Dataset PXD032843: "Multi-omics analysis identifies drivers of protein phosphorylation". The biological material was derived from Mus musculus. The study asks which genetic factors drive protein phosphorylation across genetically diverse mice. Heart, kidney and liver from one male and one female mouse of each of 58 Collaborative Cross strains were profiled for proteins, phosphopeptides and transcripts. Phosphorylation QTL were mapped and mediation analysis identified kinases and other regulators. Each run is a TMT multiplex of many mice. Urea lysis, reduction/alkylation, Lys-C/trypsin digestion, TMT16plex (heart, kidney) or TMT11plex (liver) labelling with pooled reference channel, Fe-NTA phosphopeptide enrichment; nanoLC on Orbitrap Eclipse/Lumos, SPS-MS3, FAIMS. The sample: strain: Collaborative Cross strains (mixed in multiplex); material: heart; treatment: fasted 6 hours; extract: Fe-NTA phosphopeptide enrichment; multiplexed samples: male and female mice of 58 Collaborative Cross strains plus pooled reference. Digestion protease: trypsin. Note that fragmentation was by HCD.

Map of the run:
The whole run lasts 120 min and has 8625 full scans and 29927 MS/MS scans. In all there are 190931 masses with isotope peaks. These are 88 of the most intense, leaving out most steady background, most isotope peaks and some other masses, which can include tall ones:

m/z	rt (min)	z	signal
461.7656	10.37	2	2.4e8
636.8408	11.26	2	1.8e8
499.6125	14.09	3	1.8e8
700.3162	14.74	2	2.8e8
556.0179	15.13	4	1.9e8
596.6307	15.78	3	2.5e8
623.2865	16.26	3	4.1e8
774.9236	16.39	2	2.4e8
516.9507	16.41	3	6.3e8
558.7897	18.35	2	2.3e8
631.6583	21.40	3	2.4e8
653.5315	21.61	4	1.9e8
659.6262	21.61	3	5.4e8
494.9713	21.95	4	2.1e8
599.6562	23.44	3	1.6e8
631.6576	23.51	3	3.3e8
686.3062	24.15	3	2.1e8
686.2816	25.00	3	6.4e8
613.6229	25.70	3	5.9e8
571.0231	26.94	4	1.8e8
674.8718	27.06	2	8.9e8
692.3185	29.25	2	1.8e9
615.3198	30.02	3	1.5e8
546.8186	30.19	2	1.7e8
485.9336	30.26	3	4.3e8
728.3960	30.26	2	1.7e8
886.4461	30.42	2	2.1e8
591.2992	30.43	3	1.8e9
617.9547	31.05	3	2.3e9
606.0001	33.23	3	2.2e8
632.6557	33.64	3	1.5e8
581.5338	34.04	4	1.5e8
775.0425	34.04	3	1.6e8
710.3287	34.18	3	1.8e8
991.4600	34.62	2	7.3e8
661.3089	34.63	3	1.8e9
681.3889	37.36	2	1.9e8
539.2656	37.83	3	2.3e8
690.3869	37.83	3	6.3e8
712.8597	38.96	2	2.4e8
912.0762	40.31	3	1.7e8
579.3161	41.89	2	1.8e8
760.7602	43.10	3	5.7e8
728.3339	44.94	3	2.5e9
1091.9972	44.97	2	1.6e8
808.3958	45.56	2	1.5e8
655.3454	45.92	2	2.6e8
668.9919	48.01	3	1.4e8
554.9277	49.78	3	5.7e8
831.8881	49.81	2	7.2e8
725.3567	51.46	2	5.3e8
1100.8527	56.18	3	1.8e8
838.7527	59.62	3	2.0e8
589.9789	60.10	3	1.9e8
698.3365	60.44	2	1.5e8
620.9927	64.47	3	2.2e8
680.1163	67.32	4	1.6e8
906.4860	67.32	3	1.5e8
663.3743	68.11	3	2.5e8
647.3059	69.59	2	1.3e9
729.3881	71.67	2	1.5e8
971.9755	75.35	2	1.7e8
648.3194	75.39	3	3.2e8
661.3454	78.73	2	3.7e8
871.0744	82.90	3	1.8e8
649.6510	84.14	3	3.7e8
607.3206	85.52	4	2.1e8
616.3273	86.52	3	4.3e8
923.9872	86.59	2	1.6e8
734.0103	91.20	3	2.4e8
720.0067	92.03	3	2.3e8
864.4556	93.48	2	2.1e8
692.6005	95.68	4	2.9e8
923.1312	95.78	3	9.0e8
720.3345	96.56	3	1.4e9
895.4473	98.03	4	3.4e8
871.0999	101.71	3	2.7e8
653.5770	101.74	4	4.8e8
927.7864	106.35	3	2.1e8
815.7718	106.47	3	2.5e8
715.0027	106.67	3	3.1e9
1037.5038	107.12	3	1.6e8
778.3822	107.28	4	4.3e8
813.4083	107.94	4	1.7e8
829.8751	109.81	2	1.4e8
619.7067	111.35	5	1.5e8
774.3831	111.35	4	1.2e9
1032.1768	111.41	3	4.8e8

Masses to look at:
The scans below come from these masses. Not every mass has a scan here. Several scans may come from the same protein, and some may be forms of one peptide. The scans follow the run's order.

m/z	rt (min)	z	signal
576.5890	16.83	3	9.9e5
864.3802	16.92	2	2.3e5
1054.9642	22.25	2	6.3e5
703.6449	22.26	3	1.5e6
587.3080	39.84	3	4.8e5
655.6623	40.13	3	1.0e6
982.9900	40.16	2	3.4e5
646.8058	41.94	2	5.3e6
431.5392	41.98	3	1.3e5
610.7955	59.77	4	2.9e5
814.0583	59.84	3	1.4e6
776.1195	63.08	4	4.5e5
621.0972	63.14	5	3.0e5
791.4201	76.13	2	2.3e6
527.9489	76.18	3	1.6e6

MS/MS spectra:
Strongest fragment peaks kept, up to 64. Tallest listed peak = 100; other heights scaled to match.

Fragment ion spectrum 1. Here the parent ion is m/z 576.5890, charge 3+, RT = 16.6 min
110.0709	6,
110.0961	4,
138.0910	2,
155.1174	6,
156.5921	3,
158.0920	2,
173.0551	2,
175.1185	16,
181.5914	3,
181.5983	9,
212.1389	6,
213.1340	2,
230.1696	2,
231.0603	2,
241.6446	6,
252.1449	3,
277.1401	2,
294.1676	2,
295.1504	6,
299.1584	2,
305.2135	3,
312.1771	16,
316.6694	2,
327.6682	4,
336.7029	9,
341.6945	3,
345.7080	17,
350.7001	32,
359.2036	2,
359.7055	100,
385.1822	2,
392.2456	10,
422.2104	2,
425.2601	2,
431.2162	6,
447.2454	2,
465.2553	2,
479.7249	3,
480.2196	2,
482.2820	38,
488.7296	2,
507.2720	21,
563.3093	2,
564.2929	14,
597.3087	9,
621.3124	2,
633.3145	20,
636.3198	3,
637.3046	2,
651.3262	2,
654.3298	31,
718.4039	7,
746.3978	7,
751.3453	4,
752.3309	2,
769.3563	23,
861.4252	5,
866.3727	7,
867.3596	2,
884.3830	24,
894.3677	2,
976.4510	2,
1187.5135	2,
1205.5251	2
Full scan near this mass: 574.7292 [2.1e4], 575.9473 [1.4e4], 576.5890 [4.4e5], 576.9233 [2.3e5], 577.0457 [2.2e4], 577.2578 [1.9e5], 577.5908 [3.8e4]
Assigned peaks: 175.1185 is y1 +R; 312.1771 is y2 +H; 156.5921 is y2++; 425.2601 is y3 +I; 213.1340 is y3++; 482.2820 is y4 +G; 241.6446 is y4++; 597.3087 is y5 +D; 299.1584 is y5++; 654.3298 is y6 +G; 327.6682 is y6++; 769.3563 is y7 +D; 385.1822 is y7++; 884.3830 is y8 +D; 392.2456 is b1 +(+304.21)-S; 507.2720 is b2 +D; 564.2929 is b3 +G; 158.0920 is y1-NH3; 294.1676 is y2-H2O; 295.1504 is y2-NH3; 465.2553 is y4-NH3; 636.3198 is y6-H2O; 637.3046 is y6-NH3; 751.3453 is y7-H2O; 752.3309 is y7-NH3; 866.3727 is y8-H2O; 867.3596 is y8-NH3; 633.3145 is b4-H3PO4; 746.3978 is b5-H3PO4; 861.4252 is b6-H3PO4; 976.4510 is b7-H3PO4; 1205.5251 is b10-H3PO4; 173.0551 is int(DG); 231.0603 is int(DD); 110.0709 is imm. H; 305.2135 is whole tag
Proposed peptides:
1. (+304.21)-SDGS(+79.97)LDDGDGIHR 0.99
Protein: Serine incorporator 1 (Serinc1, Q9QZI8)

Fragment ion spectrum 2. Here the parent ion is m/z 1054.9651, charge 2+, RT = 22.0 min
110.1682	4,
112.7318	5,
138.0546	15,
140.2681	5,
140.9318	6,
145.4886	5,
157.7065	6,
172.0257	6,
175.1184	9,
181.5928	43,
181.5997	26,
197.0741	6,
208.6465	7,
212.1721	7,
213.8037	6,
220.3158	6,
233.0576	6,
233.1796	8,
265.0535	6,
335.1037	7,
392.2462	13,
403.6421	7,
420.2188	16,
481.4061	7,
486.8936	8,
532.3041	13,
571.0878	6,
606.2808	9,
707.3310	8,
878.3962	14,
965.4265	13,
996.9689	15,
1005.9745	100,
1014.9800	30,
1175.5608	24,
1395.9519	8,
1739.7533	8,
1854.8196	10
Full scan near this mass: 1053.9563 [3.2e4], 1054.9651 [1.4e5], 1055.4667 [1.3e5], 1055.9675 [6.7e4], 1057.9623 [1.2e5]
Assigned peaks: 175.1184 is y1 +R; 420.2188 is y4 +GTS; 606.2808 is y6 +GE; 707.3310 is y7 +T; 878.3962 is y9 +GN; 965.4265 is y10 +S; 1175.5608 is y12 +PL; 392.2462 is b1 +(+304.21)-S; 532.3041 is b3-H3PO4; 1005.9745 is precursor-H3PO4++
Proposed peptides:
1. (+304.21)-SAS(+79.97)C(+57.02)GSPLSGNTGEGTSR 0.70
2. (+304.21)-SASC(+57.02)GS(+79.97)PLSGNTGEGTSR 0.30
Protein: Ral guanine nucleotide dissociation stimulator-like 2 (Rgl2, Q61193)

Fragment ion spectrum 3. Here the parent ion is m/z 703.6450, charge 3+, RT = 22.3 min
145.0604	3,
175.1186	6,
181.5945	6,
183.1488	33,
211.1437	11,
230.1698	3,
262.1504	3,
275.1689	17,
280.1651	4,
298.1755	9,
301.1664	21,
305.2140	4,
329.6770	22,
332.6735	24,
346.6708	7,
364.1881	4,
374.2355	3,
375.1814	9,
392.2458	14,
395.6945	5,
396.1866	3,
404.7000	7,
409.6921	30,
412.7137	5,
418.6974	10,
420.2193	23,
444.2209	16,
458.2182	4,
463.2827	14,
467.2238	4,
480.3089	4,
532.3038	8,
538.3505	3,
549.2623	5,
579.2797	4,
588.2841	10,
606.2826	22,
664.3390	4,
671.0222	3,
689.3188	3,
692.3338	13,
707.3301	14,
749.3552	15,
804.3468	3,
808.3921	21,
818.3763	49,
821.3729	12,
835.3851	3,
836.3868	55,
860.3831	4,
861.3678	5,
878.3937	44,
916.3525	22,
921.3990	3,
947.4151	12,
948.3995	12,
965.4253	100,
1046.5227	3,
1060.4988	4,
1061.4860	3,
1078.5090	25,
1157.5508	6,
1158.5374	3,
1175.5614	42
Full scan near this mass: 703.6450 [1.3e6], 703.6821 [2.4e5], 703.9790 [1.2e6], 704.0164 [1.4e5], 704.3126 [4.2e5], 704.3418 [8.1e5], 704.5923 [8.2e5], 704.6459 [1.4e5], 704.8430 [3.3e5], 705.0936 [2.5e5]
Assigned peaks: 175.1186 is y1 +R; 262.1504 is y2 +S; 420.2193 is y4 +GT; 549.2623 is y5 +E; 606.2826 is y6 +G; 707.3301 is y7 +T; 821.3729 is y8 +N; 878.3937 is y9 +G; 965.4253 is y10 +S; 1078.5090 is y11 +L; 1175.5614 is y12 +P; 588.2841 is y12++; 392.2458 is b1 +(+304.21)-S; 463.2827 is b2 +A; 689.3188 is y7-H2O; 804.3468 is y8-NH3; 860.3831 is y9-H2O; 861.3678 is y9-NH3; 947.4151 is y10-H2O; 948.3995 is y10-NH3; 1060.4988 is y11-H2O; 1061.4860 is y11-NH3; 1157.5508 is y12-H2O; 1158.5374 is y12-NH3; 579.2797 is y12-H2O++; 532.3038 is b3-H3PO4; 692.3338 is b4-H3PO4; 749.3552 is b5-H3PO4; 836.3868 is b6-H3PO4; 916.3525 is b6-H2O; 1046.5227 is b8-H3PO4; 145.0604 is int(GS); 183.1488 is int(PL-CO); 211.1437 is int(PL); 280.1651 is int(SPL-H2O); 298.1755 is int(SPL); 305.2140 is whole tag
Proposed peptides:
1. (+304.21)-SAS(+79.97)C(+57.02)GSPLSGNTGEGTSR 0.98
Protein: Ral guanine nucleotide dissociation stimulator-like 2 (Rgl2, Q61193)

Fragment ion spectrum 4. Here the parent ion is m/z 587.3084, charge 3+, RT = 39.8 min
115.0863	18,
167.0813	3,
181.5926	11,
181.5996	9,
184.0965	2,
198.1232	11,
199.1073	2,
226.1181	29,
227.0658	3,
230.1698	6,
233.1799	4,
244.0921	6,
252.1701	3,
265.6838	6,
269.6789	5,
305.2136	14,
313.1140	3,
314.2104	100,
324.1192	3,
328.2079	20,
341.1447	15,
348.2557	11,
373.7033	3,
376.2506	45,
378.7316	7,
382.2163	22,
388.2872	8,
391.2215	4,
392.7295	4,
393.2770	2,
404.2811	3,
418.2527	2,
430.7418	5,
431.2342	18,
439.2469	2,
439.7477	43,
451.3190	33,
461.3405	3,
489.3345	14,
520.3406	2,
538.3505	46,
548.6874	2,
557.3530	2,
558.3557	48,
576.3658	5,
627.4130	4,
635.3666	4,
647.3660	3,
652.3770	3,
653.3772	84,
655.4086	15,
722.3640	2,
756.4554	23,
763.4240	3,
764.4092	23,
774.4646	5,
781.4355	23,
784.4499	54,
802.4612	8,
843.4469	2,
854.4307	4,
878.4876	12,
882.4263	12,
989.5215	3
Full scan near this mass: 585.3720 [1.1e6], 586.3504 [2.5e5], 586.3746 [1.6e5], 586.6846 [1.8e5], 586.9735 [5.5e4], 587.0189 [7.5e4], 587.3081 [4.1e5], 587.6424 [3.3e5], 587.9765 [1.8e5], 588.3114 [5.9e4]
Assigned peaks: no ion series assigned
Proposed peptides: no reliable match

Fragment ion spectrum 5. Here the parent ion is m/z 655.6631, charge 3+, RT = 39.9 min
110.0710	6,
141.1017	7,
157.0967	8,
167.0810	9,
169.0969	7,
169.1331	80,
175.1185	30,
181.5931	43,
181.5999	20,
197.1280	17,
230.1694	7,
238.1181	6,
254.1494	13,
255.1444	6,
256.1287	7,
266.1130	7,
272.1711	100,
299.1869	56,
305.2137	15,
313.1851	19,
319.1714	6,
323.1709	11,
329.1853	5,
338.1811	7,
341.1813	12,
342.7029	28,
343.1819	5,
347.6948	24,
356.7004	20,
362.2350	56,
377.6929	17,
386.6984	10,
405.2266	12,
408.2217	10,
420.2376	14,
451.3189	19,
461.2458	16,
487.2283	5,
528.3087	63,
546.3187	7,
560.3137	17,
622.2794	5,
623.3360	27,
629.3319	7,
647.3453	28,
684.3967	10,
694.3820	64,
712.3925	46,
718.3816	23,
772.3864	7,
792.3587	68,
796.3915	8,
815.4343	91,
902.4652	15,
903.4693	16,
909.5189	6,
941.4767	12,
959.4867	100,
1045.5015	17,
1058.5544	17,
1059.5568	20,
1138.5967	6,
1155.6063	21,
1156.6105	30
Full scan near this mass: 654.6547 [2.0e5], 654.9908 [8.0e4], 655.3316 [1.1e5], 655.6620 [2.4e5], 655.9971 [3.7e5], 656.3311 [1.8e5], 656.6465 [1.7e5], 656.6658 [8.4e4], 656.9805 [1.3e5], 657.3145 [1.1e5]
Assigned peaks: 175.1185 is y1 +R; 461.2458 is y4 +AQS; 560.3137 is y5 +V; 647.3453 is y6 +S; 718.3816 is y7 +A; 815.4343 is y8 +P; 408.2217 is y8++; 902.4652 is y9 +S; 959.4867 is y10 +G; 1058.5544 is y11 +V; 1155.6063 is y12 +P; 362.2350 is b1 +(+304.21)-G; 629.3319 is y6-H2O; 941.4767 is y10-H2O; 528.3087 is b3-H3PO4; 712.3925 is b5-H3PO4; 792.3587 is b5-H2O; 1045.5015 is b8-H2O; 141.1017 is int(PA-CO); 157.0967 is int(VG); 169.0969 is int(PA); 169.1331 is int(PV-CO); 197.1280 is int(PV); 238.1181 is int(SPA-H2O); 254.1494 is int(PVG); 256.1287 is int(SPA); 341.1813 is int(SPVG); 305.2137 is whole tag; 903.4693 is y9 iso1; 1059.5568 is y11 iso1; 1156.6105 is y12 iso1
Proposed peptides:
1. (+304.21)-GPS(+79.97)PSPVGSPASVAQSR 0.85
2. (+304.21)-GPSPS(+79.97)PVGSPASVAQSR 0.15
Protein: AT-rich interactive domain-containing protein 1A (Arid1a, A2BH40)

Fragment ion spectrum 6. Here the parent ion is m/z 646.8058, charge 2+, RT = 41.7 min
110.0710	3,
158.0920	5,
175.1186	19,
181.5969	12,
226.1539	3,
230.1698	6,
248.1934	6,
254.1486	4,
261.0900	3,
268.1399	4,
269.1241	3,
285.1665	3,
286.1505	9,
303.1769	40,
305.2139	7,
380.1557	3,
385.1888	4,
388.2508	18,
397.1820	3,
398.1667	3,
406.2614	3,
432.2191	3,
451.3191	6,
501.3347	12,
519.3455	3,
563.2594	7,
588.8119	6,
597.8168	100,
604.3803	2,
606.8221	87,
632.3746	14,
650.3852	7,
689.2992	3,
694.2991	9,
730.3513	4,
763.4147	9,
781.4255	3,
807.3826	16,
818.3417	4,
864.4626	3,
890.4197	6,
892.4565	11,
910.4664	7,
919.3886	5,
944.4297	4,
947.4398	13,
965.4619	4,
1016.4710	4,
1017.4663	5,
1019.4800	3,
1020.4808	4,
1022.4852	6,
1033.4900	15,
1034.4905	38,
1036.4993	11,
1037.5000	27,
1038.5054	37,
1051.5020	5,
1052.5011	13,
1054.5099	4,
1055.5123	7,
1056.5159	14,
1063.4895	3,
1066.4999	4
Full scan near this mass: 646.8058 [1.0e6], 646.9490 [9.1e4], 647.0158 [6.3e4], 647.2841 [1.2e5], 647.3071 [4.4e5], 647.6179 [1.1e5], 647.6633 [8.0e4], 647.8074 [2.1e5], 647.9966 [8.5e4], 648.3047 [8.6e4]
Assigned peaks: 175.1186 is y1 +R; 303.1769 is y2 +Q; 432.2191 is y3 +E; 563.2594 is y4 +M; 694.2991 is y5 +M; 807.3826 is y6 +L; 730.3513 is b3 +(+304.21)-T(+79.97)LM; 158.0920 is y1-NH3; 285.1665 is y2-H2O; 286.1505 is y2-NH3; 501.3347 is b2-H3PO4; 632.3746 is b3-H3PO4; 763.4147 is b4-H3PO4; 892.4565 is b5-H3PO4; 597.8168 is precursor-H3PO4++; 305.2139 is whole tag
Proposed peptides:
1. (+304.21)-T(+79.97)LMMEQR 0.99
Protein: Solute carrier family 12 member 7 (Slc12a7, Q9WVL3) (or a close relative)

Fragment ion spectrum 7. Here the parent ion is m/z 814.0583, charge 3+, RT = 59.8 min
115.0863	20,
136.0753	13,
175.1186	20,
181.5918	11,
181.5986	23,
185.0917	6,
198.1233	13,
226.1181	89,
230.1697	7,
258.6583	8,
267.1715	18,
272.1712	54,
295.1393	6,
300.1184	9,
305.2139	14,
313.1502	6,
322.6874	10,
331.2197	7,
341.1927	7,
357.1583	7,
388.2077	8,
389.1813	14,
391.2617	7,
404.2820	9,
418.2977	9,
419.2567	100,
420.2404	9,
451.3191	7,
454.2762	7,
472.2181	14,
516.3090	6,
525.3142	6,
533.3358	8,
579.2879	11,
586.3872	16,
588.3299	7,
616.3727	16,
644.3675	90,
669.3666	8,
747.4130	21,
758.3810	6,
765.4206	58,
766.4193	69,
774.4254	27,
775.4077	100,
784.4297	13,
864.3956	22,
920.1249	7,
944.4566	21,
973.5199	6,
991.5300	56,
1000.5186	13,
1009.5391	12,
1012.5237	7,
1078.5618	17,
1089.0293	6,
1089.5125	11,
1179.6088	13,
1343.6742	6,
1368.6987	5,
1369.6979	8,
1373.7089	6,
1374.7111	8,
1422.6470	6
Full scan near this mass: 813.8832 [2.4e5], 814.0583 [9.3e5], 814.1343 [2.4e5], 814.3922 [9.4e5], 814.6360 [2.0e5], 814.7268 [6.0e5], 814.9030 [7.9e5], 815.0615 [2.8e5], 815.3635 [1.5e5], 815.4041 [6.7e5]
Assigned peaks: 175.1186 is y1 +R; 272.1712 is y2 +P; 864.3956 is y8; 1089.5125 is y10 +PQ; 419.2567 is b1 +(+304.21)-N; 516.3090 is b2 +P; 644.3675 is b3 +Q; 775.4077 is b4 +M; 1000.5186 is b6 +PQ; 341.1927 is y3-H3PO4; 454.2762 is y4-H3PO4; 525.3142 is y5-H3PO4; 669.3666 is y7-H3PO4; 766.4193 is y8-H3PO4; 991.5300 is y10-H3PO4; 1078.5618 is y11-H3PO4; 1179.6088 is y12-H3PO4; 1422.6470 is y13-H2O; 758.3810 is b4-NH3; 391.2617 is a1; 616.3727 is a3; 747.4130 is a4; 185.0917 is int(SP); 198.1233 is int(PQ-CO); 226.1181 is int(PQ); 295.1393 is int(SPQ-H2O); 313.1502 is int(SPQ); 357.1583 is int(PQM); 389.1813 is int(PQY); 136.0753 is imm. Y; 305.2139 is whole tag
Proposed peptides:
1. (+304.21)-NPQMPQYTSPQPGSALS(+79.97)PR 0.99
Protein: AT-rich interactive domain-containing protein 1A (Arid1a, A2BH40)

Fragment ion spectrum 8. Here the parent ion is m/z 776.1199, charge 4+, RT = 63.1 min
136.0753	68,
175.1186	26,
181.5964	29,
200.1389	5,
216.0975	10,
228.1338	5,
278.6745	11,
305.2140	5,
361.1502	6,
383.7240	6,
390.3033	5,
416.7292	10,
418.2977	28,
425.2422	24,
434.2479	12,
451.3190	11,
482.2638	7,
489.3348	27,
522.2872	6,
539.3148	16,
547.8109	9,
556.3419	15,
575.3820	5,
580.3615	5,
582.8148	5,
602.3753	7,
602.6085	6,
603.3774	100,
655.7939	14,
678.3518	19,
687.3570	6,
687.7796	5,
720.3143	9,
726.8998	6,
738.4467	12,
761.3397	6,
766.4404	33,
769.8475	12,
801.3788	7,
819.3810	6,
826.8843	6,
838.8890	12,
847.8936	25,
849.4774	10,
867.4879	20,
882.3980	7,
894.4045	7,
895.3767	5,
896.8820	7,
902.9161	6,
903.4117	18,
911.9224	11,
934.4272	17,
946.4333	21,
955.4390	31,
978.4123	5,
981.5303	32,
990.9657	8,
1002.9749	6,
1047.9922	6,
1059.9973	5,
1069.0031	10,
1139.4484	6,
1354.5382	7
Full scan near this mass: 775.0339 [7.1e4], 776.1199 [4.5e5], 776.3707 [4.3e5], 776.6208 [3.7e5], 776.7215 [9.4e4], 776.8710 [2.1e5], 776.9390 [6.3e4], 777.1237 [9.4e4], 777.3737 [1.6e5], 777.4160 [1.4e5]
Assigned peaks: 175.1186 is y1 +R; 896.8820 is y14++; 418.2977 is b1 +(+304.21)-L; 489.3348 is b2 +A; 603.3774 is b3 +N; 766.4404 is b4 +Y; 867.4879 is b5 +T; 981.5303 is b6 +N; 556.3419 is y4-H3PO4; 278.6745 is y4-H3PO4++; 655.7939 is y10-H3PO4++; 720.3143 is y11-H3PO4++; 769.8475 is y12-H3PO4++; 819.3810 is y13-H3PO4++; 847.8936 is y14-H3PO4++; 911.9224 is y15-H3PO4++; 955.4390 is y16-H3PO4++; 1069.0031 is y18-H3PO4++; 849.4774 is b5-H2O; 390.3033 is a1; 575.3820 is a3; 738.4467 is a4; 200.1389 is int(NL-CO); 216.0975 is int(TN); 228.1338 is int(NL); 136.0753 is imm. Y; 305.2140 is whole tag
Proposed peptides:
1. (+304.21)-LANYTNLSQGVVEHEEDEDS(+79.97)RRR 0.99
Protein: Solute carrier family 12 member 7 (Slc12a7, Q9WVL3)

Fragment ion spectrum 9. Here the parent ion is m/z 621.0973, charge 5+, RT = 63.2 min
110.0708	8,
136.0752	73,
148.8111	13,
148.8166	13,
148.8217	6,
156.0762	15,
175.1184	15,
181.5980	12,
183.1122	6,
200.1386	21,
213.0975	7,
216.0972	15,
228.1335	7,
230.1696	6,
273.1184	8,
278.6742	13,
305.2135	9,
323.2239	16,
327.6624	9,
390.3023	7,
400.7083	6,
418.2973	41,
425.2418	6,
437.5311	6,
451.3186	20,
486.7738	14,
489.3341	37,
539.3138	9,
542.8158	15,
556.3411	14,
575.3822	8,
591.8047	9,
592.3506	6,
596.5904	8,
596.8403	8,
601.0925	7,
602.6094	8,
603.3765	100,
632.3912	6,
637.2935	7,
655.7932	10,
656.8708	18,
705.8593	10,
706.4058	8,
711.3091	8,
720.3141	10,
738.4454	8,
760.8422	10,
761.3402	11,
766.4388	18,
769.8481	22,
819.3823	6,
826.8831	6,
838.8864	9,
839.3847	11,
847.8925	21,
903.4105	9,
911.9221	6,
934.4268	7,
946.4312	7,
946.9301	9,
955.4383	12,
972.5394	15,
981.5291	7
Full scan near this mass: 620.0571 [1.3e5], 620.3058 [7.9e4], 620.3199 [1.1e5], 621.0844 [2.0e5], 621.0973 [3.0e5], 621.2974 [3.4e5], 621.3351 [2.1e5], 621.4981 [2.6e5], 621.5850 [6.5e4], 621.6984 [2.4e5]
Same neutral mass as scan 8, at another charge and at about the same time. The peaks in common include scan 8's b1, b2, b3, b4, b6 and y1.
Assigned peaks: 175.1184 is y1 +R; 327.6624 is y4++ +S(+79.97)RR; 418.2973 is b1 +(+304.21)-L; 489.3341 is b2 +A; 603.3765 is b3 +N; 766.4388 is b4 +Y; 981.5291 is b6 +TN; 556.3411 is y4-H3PO4; 637.2935 is y4-NH3; 278.6742 is y4-H3PO4++; 400.7083 is y6-H3PO4++; 655.7932 is y10-H3PO4++; 720.3141 is y11-H3PO4++; 769.8481 is y12-H3PO4++; 819.3823 is y13-H3PO4++; 847.8925 is y14-H3PO4++; 911.9221 is y15-H3PO4++; 955.4383 is y16-H3PO4++; 390.3023 is a1; 575.3822 is a3; 738.4454 is a4; 200.1386 is int(NL-CO); 216.0972 is int(TN); 228.1335 is int(NL); 273.1184 is int(SQG); 110.0708 is imm. H; 136.0752 is imm. Y; 305.2135 is whole tag
Proposed peptides:
1. (+304.21)-LANYTNLSQGVVEHEEDEDS(+79.97)RRR 0.99
Protein: Solute carrier family 12 member 7 (Slc12a7, Q9WVL3)

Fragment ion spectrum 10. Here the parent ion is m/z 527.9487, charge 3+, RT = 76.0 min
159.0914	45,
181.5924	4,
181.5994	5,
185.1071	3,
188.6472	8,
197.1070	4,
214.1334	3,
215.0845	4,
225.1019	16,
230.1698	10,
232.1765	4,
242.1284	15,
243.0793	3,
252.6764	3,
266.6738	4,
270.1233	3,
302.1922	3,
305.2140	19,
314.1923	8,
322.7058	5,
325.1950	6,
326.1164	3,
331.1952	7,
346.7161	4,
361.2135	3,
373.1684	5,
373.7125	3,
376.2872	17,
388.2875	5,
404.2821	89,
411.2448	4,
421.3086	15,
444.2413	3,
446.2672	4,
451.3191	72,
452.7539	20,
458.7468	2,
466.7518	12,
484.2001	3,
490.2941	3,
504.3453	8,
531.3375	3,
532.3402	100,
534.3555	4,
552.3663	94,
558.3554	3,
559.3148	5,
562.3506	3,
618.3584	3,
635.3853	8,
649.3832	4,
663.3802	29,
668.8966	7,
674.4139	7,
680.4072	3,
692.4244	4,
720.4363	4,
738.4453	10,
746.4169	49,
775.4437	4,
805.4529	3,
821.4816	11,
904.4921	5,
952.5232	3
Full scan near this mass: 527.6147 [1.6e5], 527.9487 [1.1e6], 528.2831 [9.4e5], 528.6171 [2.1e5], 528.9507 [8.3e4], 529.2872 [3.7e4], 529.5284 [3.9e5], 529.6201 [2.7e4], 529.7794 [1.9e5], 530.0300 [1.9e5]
Assigned peaks: 451.3191 is y1 +K(+304.21); 552.3663 is y2 +T; 738.4453 is y3 +W; 404.2821 is b1 +(+304.21)-V; 532.3402 is b2 +Q; 663.3802 is b3 +M; 534.3555 is y2-H2O; 720.4363 is y3-H2O; 361.2135 is y3-NH3++; 821.4816 is y4-H3PO4; 411.2448 is y4-H3PO4++; 952.5232 is y5-H3PO4; 746.4169 is b4-H3PO4; 376.2872 is a1; 504.3453 is a2; 635.3853 is a3; 159.0914 is imm. W; 305.2140 is whole tag
Proposed peptides:
1. (+304.21)-VQMT(+79.97)WTK(+304.21) 0.99
Protein: Solute carrier family 12 member 7 (Slc12a7, Q9WVL3)

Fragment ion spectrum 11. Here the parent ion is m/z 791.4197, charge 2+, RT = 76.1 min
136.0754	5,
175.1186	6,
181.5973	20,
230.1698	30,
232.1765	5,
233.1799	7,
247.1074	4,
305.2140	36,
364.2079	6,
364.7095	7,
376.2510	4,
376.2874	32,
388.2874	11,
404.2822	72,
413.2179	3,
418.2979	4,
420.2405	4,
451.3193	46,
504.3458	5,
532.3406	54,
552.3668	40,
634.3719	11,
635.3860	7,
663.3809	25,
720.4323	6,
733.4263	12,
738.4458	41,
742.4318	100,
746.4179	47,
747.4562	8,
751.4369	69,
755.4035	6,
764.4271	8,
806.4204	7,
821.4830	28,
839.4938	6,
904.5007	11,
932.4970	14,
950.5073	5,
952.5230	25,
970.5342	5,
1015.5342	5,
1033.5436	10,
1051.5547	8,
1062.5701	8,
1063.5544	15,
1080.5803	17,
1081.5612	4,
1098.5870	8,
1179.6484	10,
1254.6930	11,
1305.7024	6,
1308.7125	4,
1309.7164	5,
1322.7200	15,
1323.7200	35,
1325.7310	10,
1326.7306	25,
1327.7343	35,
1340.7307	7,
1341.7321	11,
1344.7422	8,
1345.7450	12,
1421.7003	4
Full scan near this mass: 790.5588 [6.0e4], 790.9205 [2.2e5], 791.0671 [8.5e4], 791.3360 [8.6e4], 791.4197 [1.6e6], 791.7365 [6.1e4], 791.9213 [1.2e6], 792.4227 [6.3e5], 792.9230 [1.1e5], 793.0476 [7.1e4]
The same neutral mass as scan 10, in a different charge state and at about the same time. The peaks in common include that scan's b1, b2, b3, y1, y2 and y3.
Assigned peaks: 451.3193 is y1 +K(+304.21); 552.3668 is y2 +T; 738.4458 is y3 +W; 404.2822 is b1 +(+304.21)-V; 532.3406 is b2 +Q; 663.3809 is b3 +M; 720.4323 is y3-H2O; 821.4830 is y4-H3PO4; 952.5230 is y5-H3PO4; 1080.5803 is y6-H3PO4; 746.4179 is b4-H3PO4; 932.4970 is b5-H3PO4; 1033.5436 is b6-H3PO4; 376.2874 is a1; 504.3458 is a2; 635.3860 is a3; 742.4318 is precursor-H3PO4++; 305.2140 is whole tag
Proposed peptides:
1. (+304.21)-VQMT(+79.97)WTK(+304.21) 0.98
Protein: Solute carrier family 12 member 7 (Slc12a7, Q9WVL3)

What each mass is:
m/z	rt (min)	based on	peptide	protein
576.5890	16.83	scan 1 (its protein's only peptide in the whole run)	(+304.21)-SDGS(+79.97)LDDGDGIHR	Serinc1 (rests on one peptide)
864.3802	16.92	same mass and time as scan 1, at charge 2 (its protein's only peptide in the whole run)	(+304.21)-SDGS(+79.97)LDDGDGIHR	Serinc1 (rests on one peptide)
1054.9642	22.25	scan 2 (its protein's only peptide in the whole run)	(+304.21)-SAS(+79.97)C(+57.02)GSPLSGNTGEGTSR (site uncertain)	Rgl2 (rests on one peptide)
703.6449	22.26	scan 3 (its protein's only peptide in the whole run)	(+304.21)-SAS(+79.97)C(+57.02)GSPLSGNTGEGTSR	Rgl2 (rests on one peptide)
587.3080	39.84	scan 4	unassigned	-
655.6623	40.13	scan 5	(+304.21)-GPS(+79.97)PSPVGSPASVAQSR (site uncertain)	Arid1a
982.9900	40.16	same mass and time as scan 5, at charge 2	(+304.21)-GPS(+79.97)PSPVGSPASVAQSR (site uncertain)	Arid1a
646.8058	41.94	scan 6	(+304.21)-T(+79.97)LMMEQR	Slc12a7 (or a close relative)
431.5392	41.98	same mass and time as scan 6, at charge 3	(+304.21)-T(+79.97)LMMEQR	Slc12a7 (or a close relative)
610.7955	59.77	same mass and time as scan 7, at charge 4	(+304.21)-NPQMPQYTSPQPGSALS(+79.97)PR	Arid1a
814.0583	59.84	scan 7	(+304.21)-NPQMPQYTSPQPGSALS(+79.97)PR	Arid1a
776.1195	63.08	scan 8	(+304.21)-LANYTNLSQGVVEHEEDEDS(+79.97)RRR	Slc12a7
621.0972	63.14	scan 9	(+304.21)-LANYTNLSQGVVEHEEDEDS(+79.97)RRR	Slc12a7
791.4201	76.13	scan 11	(+304.21)-VQMT(+79.97)WTK(+304.21)	Slc12a7
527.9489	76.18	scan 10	(+304.21)-VQMT(+79.97)WTK(+304.21)	Slc12a7

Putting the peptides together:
- Scans 5 and 7: 2 peptides of AT-rich interactive domain-containing protein 1A (Arid1a, A2BH40). These scans cover residues 695-711 and 757-775 of its 2283 residues.
- Scans 6, 8, 9, 10 and 11: 3 peptides of Solute carrier family 12 member 7 (Slc12a7, Q9WVL3). These scans cover residues 89-111, 926-932 and 977-983 of its 1083 residues. 1 of the peptides could also come from a close relative.